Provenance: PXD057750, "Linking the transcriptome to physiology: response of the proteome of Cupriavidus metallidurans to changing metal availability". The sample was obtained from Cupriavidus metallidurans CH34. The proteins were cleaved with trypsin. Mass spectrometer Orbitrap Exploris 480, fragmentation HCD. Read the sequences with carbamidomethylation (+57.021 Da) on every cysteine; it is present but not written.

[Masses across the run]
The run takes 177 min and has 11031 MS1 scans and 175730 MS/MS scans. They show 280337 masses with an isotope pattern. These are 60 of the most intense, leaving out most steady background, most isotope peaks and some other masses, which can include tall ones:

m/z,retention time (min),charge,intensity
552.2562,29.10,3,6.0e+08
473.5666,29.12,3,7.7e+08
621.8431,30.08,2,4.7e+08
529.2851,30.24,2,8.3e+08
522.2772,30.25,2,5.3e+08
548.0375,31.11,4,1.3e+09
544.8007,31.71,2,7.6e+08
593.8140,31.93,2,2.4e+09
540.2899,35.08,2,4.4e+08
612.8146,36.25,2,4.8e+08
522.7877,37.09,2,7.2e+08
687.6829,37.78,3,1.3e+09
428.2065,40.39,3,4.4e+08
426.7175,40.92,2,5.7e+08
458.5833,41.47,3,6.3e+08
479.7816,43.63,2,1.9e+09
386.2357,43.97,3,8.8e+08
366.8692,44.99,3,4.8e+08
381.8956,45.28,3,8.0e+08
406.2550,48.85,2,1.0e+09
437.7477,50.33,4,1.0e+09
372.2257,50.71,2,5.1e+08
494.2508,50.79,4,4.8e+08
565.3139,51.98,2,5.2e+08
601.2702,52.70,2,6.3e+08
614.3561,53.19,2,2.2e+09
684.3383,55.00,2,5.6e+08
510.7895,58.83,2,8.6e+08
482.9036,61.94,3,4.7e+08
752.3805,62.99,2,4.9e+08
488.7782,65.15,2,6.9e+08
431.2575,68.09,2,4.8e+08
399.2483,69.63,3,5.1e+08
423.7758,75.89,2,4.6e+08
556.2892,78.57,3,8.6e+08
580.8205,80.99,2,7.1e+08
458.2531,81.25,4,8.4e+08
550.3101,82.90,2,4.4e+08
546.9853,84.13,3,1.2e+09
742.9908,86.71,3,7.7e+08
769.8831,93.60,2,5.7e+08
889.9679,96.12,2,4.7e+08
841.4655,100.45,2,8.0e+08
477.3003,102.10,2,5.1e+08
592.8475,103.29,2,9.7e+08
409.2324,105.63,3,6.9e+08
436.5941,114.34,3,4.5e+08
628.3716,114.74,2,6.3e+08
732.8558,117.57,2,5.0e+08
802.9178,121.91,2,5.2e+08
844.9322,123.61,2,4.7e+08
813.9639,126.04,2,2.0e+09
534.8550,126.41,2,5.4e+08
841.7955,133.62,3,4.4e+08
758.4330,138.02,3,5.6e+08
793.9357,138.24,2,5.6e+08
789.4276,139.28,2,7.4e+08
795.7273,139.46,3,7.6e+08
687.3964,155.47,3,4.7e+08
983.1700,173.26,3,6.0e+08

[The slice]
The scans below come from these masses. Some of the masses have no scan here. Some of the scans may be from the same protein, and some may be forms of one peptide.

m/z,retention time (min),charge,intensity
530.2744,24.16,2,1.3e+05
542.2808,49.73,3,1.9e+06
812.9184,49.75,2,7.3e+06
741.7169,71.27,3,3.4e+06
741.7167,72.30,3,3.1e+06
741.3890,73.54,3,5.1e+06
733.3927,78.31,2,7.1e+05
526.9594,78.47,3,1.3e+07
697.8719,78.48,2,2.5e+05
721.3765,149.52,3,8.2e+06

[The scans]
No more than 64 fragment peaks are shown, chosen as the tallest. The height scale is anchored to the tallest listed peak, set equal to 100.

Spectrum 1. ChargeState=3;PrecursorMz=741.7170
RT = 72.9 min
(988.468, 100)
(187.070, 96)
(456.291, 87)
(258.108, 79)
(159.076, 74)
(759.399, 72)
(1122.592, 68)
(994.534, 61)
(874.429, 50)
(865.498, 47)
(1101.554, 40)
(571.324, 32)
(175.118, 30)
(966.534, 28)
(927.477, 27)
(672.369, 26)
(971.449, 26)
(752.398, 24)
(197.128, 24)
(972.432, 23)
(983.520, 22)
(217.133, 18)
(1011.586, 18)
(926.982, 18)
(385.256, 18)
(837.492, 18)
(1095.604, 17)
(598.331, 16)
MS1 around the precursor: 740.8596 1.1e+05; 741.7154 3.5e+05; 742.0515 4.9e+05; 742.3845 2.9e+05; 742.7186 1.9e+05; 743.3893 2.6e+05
Peptide matches:
1. DAALARPVAEQLNN(deam)STDAPIR | 98%
Protein: NADH-quinone oxidoreductase (nuoG, Q1LPV7)
Peak assignments: y1 = 175.118 | y3 = 385.256 | y4 = 456.291 | y5 = 571.324 | y6 = 672.369 | y7 = 759.399 | y8 = 874.429 | y9 = 988.468 | y10 = 1101.554 | y17²⁺ = 926.982 | y18²⁺ = 983.520 | b2 = 187.070 | b3 = 258.108 | b6 = 598.331 | b9 = 865.498 | b10 = 994.534 | b11 = 1122.592 | y9-NH3 = 971.449 | a2 = 159.076 | a9 = 837.492 | a10 = 966.534 | int(PV) = 197.128 | y17²⁺ isotope = 927.477

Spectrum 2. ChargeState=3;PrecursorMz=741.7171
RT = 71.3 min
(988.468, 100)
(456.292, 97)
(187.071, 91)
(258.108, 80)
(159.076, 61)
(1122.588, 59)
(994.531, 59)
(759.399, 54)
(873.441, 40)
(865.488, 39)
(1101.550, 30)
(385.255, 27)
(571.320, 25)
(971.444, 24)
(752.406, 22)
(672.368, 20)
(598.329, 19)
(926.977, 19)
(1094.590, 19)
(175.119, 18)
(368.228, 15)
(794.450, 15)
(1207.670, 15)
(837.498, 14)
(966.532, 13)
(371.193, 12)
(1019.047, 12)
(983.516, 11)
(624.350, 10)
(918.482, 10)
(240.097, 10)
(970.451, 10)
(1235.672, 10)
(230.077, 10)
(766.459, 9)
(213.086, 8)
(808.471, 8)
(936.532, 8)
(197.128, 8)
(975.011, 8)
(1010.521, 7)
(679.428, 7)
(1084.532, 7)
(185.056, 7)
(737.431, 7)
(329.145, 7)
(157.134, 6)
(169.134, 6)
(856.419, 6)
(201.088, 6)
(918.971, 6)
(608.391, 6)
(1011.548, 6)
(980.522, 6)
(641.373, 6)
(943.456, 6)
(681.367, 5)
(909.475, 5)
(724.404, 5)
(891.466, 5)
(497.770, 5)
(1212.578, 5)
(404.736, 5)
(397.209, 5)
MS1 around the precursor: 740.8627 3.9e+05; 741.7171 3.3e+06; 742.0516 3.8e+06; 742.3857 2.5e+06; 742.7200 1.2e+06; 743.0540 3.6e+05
The same precursor as scan 1, but 2 min earlier. A modification may sit on another residue here, which would move the fragments between the two sites. Shared peaks include scan 1's y4, y5, y6, y7, y9, y10, y17²⁺ and y18²⁺.
Peptide matches:
1. DAALARPVAEQLN(deam)NSTDAPIR | 95%
Protein: NADH-quinone oxidoreductase (nuoG, Q1LPV7)
Peak assignments: y1 = 175.119 | y3 = 385.255 | y4 = 456.292 | y5 = 571.320 | y6 = 672.368 | y7 = 759.399 | y8 = 873.441 | y9 = 988.468 | y10 = 1101.550 | y16²⁺ = 891.466 | y17²⁺ = 926.977 | y18²⁺ = 983.516 | y19²⁺ = 1019.047 | b2 = 187.071 | b3 = 258.108 | b4 = 371.193 | b6 = 598.329 | b8 = 794.450 | b9 = 865.488 | b10 = 994.531 | b10²⁺ = 497.770 | b11 = 1122.588 | b12 = 1235.672 | y3-NH3 = 368.228 | y8-NH3 = 856.419 | y9-H2O = 970.451 | y9-NH3 = 971.444 | y10-NH3 = 1084.532 | y11-NH3 = 1212.578 | y18-NH3²⁺ = 975.011 | y19-NH3²⁺ = 1010.521 | b3-H2O = 240.097 | a2 = 159.076 | a8 = 766.459 | a9 = 837.498 | a10 = 966.532 | a11 = 1094.590 | a12 = 1207.670 | int(PV-CO) = 169.134 | int(PV) = 197.128 | int(AE) = 201.088 | int(N(deam)N) = 230.077 | int(AEQ) = 329.145 | int(PVAE) = 397.209

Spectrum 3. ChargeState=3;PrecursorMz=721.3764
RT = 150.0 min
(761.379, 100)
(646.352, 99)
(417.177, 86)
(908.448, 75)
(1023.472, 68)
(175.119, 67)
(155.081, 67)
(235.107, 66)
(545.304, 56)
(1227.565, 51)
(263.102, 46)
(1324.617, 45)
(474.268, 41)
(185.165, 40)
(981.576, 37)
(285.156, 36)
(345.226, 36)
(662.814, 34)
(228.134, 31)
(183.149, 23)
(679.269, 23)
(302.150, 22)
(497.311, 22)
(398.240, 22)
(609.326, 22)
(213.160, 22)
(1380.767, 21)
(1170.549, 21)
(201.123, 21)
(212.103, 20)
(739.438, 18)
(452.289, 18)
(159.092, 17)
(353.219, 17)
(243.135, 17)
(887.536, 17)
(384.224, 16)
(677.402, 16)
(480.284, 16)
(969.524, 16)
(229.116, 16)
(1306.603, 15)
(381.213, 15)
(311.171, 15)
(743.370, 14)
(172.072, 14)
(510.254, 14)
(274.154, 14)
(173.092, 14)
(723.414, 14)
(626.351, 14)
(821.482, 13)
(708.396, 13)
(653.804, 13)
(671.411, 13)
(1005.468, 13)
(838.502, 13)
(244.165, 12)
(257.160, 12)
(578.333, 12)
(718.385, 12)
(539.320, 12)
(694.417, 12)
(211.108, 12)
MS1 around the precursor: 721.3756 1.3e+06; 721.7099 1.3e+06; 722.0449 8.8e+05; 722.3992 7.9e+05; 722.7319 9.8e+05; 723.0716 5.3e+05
Peptide matches:
1. VLGNLLEVPGFDFDTAEAVR | 98%
Protein: NADH-quinone oxidoreductase (nuoG, Q1LPV7)
Peak assignments: y1 = 175.119 | y3 = 345.226 | y4 = 474.268 | y5 = 545.304 | y6 = 646.352 | y7 = 761.379 | y8 = 908.448 | y9 = 1023.472 | y10 = 1170.549 | y11 = 1227.565 | y12 = 1324.617 | y12²⁺ = 662.814 | b2 = 213.160 | b4 = 384.224 | b5 = 497.311 | b7 = 739.438 | b8 = 838.502 | y2-NH3 = 257.160 | y7-H2O = 743.370 | y9-H2O = 1005.468 | y12-H2O = 1306.603 | y12-H2O²⁺ = 653.804 | b5-NH3 = 480.284 | b8-NH3 = 821.482 | a2 = 185.165 | int(PG) = 155.081 | int(GN) = 172.072 | int(TA) = 173.092 | int(EV-CO) = 201.123 | int(EV-H2O) = 211.108 | int(NL) = 228.134 | int(EV) = 229.116 | int(FD-CO) = 235.107 | int(LE) = 243.135 | int(FD) = 263.102 | int(LGN) = 285.156 | int(PGF) = 302.150 | int(LGNL) = 398.240 | int(PGFD) = 417.177 | int(PGFDFD) = 679.269

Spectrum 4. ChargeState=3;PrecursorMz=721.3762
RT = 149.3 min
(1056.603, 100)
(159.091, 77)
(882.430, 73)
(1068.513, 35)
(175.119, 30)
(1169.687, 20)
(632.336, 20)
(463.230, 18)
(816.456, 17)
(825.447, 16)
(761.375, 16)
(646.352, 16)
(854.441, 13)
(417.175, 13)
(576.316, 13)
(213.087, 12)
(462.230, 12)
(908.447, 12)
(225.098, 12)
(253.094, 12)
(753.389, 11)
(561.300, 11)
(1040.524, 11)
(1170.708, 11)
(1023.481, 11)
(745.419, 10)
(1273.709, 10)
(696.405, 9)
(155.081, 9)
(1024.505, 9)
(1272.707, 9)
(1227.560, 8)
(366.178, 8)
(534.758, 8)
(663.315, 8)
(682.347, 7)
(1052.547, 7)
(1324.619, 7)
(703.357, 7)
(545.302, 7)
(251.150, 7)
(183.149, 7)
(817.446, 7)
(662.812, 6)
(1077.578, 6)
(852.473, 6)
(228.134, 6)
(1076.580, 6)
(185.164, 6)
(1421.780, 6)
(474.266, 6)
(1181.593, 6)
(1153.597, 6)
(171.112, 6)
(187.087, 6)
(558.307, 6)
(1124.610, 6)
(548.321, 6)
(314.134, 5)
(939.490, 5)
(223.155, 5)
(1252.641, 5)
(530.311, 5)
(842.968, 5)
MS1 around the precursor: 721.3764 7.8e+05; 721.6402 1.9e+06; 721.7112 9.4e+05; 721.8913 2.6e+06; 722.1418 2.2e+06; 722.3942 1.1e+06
The same precursor as scan 3. Recurring here: scan 3's y5, y6, y7, y8, y9, y11, y12 and y12²⁺.
Peptide matches:
1. VLGNLLEVPGFDFDTAEAVR | 90%
Protein: NADH-quinone oxidoreductase (nuoG, Q1LPV7)
Peak assignments: y1 = 175.119 | y4 = 474.266 | y5 = 545.302 | y6 = 646.352 | y7 = 761.375 | y8 = 908.447 | y9 = 1023.481 | y11 = 1227.560 | y12 = 1324.619 | y12²⁺ = 662.812 | a2 = 185.164 | y12²⁺ isotope = 663.315
Probable second peptide in the scan: RLPTIDELNAVAPDTPVFILHLYDR, charge 4, m/z 720.39; its peaks: b6 = 696.405 | b7 = 825.447 | y8 = 1076.580 | y10 = 1272.707

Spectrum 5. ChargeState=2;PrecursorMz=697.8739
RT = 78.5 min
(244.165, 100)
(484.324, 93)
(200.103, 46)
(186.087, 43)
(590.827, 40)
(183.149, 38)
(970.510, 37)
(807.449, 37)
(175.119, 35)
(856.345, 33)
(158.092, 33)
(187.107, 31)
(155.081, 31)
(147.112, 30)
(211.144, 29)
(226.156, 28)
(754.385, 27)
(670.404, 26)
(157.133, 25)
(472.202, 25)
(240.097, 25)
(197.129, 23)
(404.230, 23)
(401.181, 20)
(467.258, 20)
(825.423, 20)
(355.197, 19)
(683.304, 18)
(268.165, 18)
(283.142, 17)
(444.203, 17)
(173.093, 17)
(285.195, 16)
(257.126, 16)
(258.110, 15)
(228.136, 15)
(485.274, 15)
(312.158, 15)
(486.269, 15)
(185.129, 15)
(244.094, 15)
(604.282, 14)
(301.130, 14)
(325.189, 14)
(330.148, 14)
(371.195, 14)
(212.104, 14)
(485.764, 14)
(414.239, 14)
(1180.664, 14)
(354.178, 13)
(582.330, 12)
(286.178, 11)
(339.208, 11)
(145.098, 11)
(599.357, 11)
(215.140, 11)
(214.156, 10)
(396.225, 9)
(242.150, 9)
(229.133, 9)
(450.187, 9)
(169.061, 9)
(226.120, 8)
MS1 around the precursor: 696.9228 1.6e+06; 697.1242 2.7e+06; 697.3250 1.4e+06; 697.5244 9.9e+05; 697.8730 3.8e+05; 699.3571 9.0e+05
Peptide matches:
1. DVPIYHADPIVR | 99%
Protein: NADH-quinone oxidoreductase (nuoG, Q1LPV7)
Peak assignments: y1 = 175.119 | y4 = 484.324 | y5 = 599.357 | y7 = 807.449 | y7²⁺ = 404.230 | y8 = 970.510 | y8²⁺ = 485.764 | y10 = 1180.664 | y10²⁺ = 590.827 | b3 = 312.158 | y1-NH3 = 158.092 | y5-NH3 = 582.330 | b6-H2O²⁺ = 354.178 | a2 = 187.107 | y8²⁺ isotope = 486.269

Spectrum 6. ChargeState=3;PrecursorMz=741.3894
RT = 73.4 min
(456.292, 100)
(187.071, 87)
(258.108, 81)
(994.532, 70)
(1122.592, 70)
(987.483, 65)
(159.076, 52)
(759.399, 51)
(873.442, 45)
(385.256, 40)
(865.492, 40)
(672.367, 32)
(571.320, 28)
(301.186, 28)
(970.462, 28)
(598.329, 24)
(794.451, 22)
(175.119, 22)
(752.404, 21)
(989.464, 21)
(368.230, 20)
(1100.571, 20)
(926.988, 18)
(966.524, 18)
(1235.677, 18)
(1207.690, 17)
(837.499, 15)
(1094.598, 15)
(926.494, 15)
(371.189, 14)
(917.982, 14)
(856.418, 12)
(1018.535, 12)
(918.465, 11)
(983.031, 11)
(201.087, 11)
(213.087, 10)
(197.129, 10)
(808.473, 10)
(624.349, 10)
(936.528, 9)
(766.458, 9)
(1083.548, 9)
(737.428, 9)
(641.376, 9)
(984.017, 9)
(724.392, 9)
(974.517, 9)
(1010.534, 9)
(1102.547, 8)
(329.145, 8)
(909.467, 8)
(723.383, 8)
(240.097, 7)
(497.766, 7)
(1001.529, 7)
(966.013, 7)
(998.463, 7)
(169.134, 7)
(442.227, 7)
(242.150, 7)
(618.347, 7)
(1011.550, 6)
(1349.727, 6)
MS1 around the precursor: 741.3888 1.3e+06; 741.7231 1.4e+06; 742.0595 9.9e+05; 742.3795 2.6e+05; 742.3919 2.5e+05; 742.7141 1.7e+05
Relative to scan 1, this peptide measures about 0.98 Da lighter. Shared peaks include that scan's b10, b11, y1, y3, y4, y5, y6 and y7. Moved by the same mass, divided by the ion's charge: that scan's y8 to 873.442, y9 to 987.483, y10 to 1100.571, y17²⁺ to 926.494, y18²⁺ to 983.031.
Peptide matches:
1. DAALARPVAEQLNNSTDAPIR | 99%
Protein: NADH-quinone oxidoreductase (nuoG, Q1LPV7)
Peak assignments: y1 = 175.119 | y3 = 385.256 | y4 = 456.292 | y5 = 571.320 | y6 = 672.367 | y7 = 759.399 | y8 = 873.442 | y9 = 987.483 | y10 = 1100.571 | y17²⁺ = 926.494 | y18²⁺ = 983.031 | y19²⁺ = 1018.535 | b2 = 187.071 | b3 = 258.108 | b4 = 371.189 | b5 = 442.227 | b6 = 598.329 | b8 = 794.451 | b9 = 865.492 | b10 = 994.532 | b10²⁺ = 497.766 | b11 = 1122.592 | b12 = 1235.677 | b12²⁺ = 618.347 | b13 = 1349.727 | y3-NH3 = 368.230 | y8-NH3 = 856.418 | y9-NH3 = 970.462 | y10-NH3 = 1083.548 | y17-NH3²⁺ = 917.982 | y18-NH3²⁺ = 974.517 | b3-H2O = 240.097 | b14-H2O²⁺ = 723.383 | a2 = 159.076 | a8 = 766.458 | a9 = 837.499 | a11 = 1094.598 | int(PV-CO) = 169.134 | int(PV) = 197.129 | int(AE) = 201.087 | int(QL) = 242.150 | int(AEQ) = 329.145 | y17²⁺ isotope = 926.988

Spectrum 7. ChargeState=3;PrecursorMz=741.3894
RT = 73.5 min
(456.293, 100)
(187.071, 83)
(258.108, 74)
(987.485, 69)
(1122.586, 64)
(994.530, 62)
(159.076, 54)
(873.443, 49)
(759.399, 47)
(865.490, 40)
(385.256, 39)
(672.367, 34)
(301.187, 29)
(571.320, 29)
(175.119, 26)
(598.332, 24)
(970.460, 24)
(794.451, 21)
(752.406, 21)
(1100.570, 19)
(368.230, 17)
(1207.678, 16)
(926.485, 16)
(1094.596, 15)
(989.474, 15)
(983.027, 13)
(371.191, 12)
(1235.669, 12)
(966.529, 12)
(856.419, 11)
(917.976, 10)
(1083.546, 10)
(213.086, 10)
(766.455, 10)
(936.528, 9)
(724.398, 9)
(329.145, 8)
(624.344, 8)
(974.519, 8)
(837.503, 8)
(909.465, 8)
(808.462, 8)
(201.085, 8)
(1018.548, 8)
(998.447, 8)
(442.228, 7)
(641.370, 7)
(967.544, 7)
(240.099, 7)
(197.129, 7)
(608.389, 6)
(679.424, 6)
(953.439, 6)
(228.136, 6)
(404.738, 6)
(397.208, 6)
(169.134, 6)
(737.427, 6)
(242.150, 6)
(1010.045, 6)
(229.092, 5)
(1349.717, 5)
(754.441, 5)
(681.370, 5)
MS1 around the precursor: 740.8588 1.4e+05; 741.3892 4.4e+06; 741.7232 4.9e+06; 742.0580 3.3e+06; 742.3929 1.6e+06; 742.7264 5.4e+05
The same precursor as scan 6 and at about the same time. The peaks in common include scan 6's y6, y7, y8, y9, y10, y17²⁺, y18²⁺ and y19²⁺.
Peptide matches:
1. DAALARPVAEQLNNSTDAPIR | 99%
Protein: NADH-quinone oxidoreductase (nuoG, Q1LPV7)
Peak assignments: y1 = 175.119 | y3 = 385.256 | y4 = 456.293 | y5 = 571.320 | y6 = 672.367 | y7 = 759.399 | y8 = 873.443 | y9 = 987.485 | y10 = 1100.570 | y17²⁺ = 926.485 | y18²⁺ = 983.027 | y19²⁺ = 1018.548 | b2 = 187.071 | b3 = 258.108 | b4 = 371.191 | b5 = 442.228 | b6 = 598.332 | b8 = 794.451 | b9 = 865.490 | b10 = 994.530 | b11 = 1122.586 | b12 = 1235.669 | b13 = 1349.717 | y3-NH3 = 368.230 | y8-NH3 = 856.419 | y9-NH3 = 970.460 | y10-NH3 = 1083.546 | y17-NH3²⁺ = 917.976 | y18-NH3²⁺ = 974.519 | b3-H2O = 240.099 | a2 = 159.076 | a8 = 766.455 | a11 = 1094.596 | a12 = 1207.678 | int(PV-CO) = 169.134 | int(PV) = 197.129 | int(LN) = 228.136 | int(NN) = 229.092 | int(QL) = 242.150 | int(AEQ) = 329.145 | int(PVAE) = 397.208

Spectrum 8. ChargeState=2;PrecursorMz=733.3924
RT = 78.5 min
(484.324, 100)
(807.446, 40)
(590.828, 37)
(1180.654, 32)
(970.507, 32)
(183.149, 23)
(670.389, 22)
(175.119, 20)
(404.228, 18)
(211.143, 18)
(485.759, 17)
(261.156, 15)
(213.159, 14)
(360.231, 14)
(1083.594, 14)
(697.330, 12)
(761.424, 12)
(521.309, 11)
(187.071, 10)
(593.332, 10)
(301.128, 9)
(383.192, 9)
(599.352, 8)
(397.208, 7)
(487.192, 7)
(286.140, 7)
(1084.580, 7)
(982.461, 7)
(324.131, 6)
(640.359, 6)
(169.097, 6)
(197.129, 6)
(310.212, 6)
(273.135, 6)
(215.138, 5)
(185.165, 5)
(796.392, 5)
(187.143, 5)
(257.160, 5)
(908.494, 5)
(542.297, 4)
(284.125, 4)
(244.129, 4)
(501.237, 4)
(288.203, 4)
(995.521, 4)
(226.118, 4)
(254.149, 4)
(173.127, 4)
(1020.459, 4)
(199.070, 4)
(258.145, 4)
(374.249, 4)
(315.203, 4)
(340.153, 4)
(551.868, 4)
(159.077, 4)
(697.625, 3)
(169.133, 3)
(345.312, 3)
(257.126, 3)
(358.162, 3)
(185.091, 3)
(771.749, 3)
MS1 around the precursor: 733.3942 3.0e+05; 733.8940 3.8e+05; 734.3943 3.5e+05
Relative to scan 5, this peptide measures about 71.04 Da heavier. The peaks in common include scan 5's y4, y5, y7, y7²⁺, y8, y8²⁺, y10 and y10²⁺. Moved by the same mass: that scan's b3 to 383.192 (b4 here).
Peptide matches:
1. ADVPIYHADPIVR | 99%
Protein: NADH-quinone oxidoreductase (nuoG, Q1LPV7)
Peak assignments: y1 = 175.119 | y4 = 484.324 | y5 = 599.352 | y6 = 670.389 | y7 = 807.446 | y7²⁺ = 404.228 | y8 = 970.507 | y8²⁺ = 485.759 | y9 = 1083.594 | y9²⁺ = 542.297 | y10 = 1180.654 | y10²⁺ = 590.828 | y11²⁺ = 640.359 | b2 = 187.071 | b3 = 286.140 | b4 = 383.192 | b7 = 796.392 | b9 = 982.461 | y2-NH3 = 257.160 | a2 = 159.077 | a3 = 258.145 | int(VP-CO) = 169.133 | int(PI-CO) = 183.149 | int(IV-CO) = 185.165 | int(VP) = 197.129 | int(PI) = 211.143 | int(IV) = 213.159 | int(YH-CO) = 273.135 | int(ADP) = 284.125 | int(YH) = 301.128 | int(VPI) = 310.212 | int(HAD) = 324.131 | int(ADPI) = 397.208 | int(YHAD) = 487.192 | int(PIYHAD) = 697.330

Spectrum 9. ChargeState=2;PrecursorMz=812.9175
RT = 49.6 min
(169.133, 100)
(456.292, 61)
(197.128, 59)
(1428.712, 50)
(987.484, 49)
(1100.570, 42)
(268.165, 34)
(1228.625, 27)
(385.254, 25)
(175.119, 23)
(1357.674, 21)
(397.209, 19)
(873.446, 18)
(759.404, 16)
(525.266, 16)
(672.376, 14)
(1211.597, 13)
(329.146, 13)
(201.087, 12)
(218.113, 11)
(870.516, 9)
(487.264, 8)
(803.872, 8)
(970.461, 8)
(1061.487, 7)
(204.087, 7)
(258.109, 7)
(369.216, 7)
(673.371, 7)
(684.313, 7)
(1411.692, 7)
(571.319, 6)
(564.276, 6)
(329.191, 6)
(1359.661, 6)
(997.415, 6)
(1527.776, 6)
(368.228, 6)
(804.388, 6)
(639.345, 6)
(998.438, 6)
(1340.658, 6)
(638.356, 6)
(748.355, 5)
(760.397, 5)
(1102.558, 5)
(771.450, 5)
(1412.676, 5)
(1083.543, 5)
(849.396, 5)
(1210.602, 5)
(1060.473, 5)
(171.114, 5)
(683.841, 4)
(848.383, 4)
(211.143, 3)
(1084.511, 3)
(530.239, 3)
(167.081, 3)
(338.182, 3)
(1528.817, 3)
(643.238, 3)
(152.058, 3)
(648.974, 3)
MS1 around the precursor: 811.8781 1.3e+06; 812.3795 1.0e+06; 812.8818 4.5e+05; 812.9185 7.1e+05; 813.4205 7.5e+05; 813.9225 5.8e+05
Compared with scan 6, this peptide measures about 597.33 Da lighter. Recurring here: scan 6's y3, y4, y5, y6, y7, y8, y9 and y10. Moved by the same mass: that scan's b8 to 197.128 (b2 here), b9 to 268.165 (b3 here), b10 to 397.209 (b4 here), b11 to 525.266 (b5 here), b12 to 638.356 (b6 here).
Peptide matches:
1. PVAEQLNNSTDAPIR | 99%
Protein: NADH-quinone oxidoreductase (nuoG, Q1LPV7)
Peak assignments: y1 = 175.119 | y3 = 385.254 | y4 = 456.292 | y5 = 571.319 | y6 = 672.376 | y7 = 759.404 | y8 = 873.446 | y9 = 987.484 | y10 = 1100.570 | y11 = 1228.625 | y12 = 1357.674 | y13 = 1428.712 | y14 = 1527.776 | b2 = 197.128 | b3 = 268.165 | b4 = 397.209 | b5 = 525.266 | b6 = 638.356 | y3-NH3 = 368.228 | y9-NH3 = 970.461 | y10-NH3 = 1083.543 | y11-H2O = 1210.602 | y11-NH3 = 1211.597 | y12-NH3 = 1340.658 | y13-NH3 = 1411.692 | a2 = 169.133 | a4 = 369.216 | int(VA) = 171.114 | int(AE) = 201.087 | int(PI) = 211.143 | int(EQ) = 258.109 | int(AEQ) = 329.146

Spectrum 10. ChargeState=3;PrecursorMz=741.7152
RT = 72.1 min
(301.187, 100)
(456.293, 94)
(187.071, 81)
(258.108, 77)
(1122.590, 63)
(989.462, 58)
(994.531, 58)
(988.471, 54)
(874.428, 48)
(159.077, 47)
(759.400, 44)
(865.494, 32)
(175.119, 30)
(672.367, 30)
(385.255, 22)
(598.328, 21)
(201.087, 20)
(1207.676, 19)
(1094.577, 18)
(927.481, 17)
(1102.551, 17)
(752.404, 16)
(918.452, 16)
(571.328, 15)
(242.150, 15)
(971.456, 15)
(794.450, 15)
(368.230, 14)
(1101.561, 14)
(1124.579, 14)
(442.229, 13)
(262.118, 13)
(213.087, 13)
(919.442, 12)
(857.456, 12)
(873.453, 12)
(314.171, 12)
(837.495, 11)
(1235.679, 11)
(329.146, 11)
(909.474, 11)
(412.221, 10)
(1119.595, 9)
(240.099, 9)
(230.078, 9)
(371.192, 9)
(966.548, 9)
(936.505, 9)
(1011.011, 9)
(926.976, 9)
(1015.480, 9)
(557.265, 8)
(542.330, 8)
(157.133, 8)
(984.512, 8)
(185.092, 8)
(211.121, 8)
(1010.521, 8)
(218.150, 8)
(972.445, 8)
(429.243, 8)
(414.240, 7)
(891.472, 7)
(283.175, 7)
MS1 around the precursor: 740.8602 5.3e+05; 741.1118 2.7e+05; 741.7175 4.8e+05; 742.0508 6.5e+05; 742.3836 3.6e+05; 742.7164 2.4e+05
The same precursor as scan 1. Recurring here: that scan's y4, y5, y6, y7, y8, y9, y10 and y17²⁺.
Peptide matches:
1. DAALARPVAEQLNN(deam)STDAPIR | 95%
Protein: NADH-quinone oxidoreductase (nuoG, Q1LPV7)
Peak assignments: y1 = 175.119 | y3 = 385.255 | y4 = 456.293 | y5 = 571.328 | y6 = 672.367 | y7 = 759.400 | y8 = 874.428 | y9 = 988.471 | y10 = 1101.561 | y16²⁺ = 891.472 | y17²⁺ = 926.976 | b2 = 187.071 | b3 = 258.108 | b4 = 371.192 | b5 = 442.229 | b6 = 598.328 | b8 = 794.450 | b9 = 865.494 | b10 = 994.531 | b11 = 1122.590 | b12 = 1235.679 | y3-NH3 = 368.230 | y19-NH3²⁺ = 1010.521 | b3-H2O = 240.099 | a2 = 159.077 | a9 = 837.495 | a12 = 1207.676 | int(AE) = 201.087 | int(NN(deam)) = 230.078 | int(QL) = 242.150 | int(AEQ) = 329.146 | y17²⁺ isotope = 927.481

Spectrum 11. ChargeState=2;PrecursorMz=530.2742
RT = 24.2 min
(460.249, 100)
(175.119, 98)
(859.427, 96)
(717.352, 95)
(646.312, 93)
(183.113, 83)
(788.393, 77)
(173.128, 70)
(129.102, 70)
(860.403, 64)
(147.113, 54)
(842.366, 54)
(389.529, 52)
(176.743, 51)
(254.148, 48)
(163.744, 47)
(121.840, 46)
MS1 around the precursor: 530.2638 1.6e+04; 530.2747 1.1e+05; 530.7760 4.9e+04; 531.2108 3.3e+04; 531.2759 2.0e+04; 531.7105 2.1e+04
Peptide matches:
1. VTAAAAN(deam)GVER | 98%
Protein: NADH-quinone oxidoreductase (nuoG, Q1LPV7)
Peak assignments: y1 = 175.119 | y4 = 460.249 | y6 = 646.312 | y7 = 717.352 | y8 = 788.393 | y9 = 859.427 | b2-H2O = 183.113 | b3-H2O = 254.148 | a2 = 173.128

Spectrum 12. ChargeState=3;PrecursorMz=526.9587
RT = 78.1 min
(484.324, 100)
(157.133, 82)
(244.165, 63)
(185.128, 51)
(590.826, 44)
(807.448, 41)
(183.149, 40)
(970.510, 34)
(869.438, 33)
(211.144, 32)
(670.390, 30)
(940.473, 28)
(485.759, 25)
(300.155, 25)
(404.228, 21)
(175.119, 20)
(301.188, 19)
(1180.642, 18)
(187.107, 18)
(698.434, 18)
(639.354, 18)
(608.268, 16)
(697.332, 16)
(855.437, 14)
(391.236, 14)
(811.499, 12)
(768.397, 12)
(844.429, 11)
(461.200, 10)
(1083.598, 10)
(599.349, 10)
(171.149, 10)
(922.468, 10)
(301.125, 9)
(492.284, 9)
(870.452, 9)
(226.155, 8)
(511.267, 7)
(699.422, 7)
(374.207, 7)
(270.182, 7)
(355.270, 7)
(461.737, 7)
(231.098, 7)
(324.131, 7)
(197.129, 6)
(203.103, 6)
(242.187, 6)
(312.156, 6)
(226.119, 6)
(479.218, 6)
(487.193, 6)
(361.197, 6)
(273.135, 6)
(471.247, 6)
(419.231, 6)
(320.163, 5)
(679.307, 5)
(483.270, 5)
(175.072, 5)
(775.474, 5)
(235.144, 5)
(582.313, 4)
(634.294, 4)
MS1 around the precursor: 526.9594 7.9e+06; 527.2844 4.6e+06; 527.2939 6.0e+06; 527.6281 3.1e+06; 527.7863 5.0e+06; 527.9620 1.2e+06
Against scan 8, the neutral mass is about 113.08 Da heavier. Shared peaks include that scan's y6, y7, y7²⁺, y8, y8²⁺, y9, y10 and y10²⁺. Moved by the same mass: that scan's b2 to 300.155 (b3 here).
Peptide matches:
1. IADVPIYHADPIVR | 99%
Protein: NADH-quinone oxidoreductase (nuoG, Q1LPV7)
Peak assignments: y1 = 175.119 | y4 = 484.324 | y5 = 599.349 | y6 = 670.390 | y7 = 807.448 | y7²⁺ = 404.228 | y8 = 970.510 | y8²⁺ = 485.759 | y9 = 1083.598 | y10 = 1180.642 | y10²⁺ = 590.826 | b2 = 185.128 | b3 = 300.155 | y10-NH3²⁺ = 582.313 | a2 = 157.133 | int(PI-CO) = 183.149 | int(VP) = 197.129 | int(PI) = 211.144 | int(DVP) = 312.156 | int(HAD) = 324.131 | int(PIY) = 374.207 | int(YHAD) = 487.193 | int(PIYH) = 511.267 | int(PIYHAD) = 697.332

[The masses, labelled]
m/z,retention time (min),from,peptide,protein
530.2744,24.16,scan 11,VTAAAAN(deam)GVER,nuoG
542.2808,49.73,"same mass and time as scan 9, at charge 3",PVAEQLNNSTDAPIR,nuoG
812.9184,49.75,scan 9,PVAEQLNNSTDAPIR,nuoG
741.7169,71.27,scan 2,DAALARPVAEQLN(deam)NSTDAPIR,nuoG
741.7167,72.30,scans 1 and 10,DAALARPVAEQLNN(deam)STDAPIR,nuoG
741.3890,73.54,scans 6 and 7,DAALARPVAEQLNNSTDAPIR,nuoG
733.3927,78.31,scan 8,ADVPIYHADPIVR,nuoG
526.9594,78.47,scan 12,IADVPIYHADPIVR,nuoG
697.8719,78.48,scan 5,DVPIYHADPIVR,nuoG
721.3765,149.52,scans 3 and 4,VLGNLLEVPGFDFDTAEAVR,nuoG

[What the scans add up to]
- Scans 1, 2, 3, 4, 5, 6, 7, 8, 9, 10, 11 and 12: 7 peptides of NADH-quinone oxidoreductase (nuoG, Q1LPV7). These scans cover residues 627-692 of its 790 residues.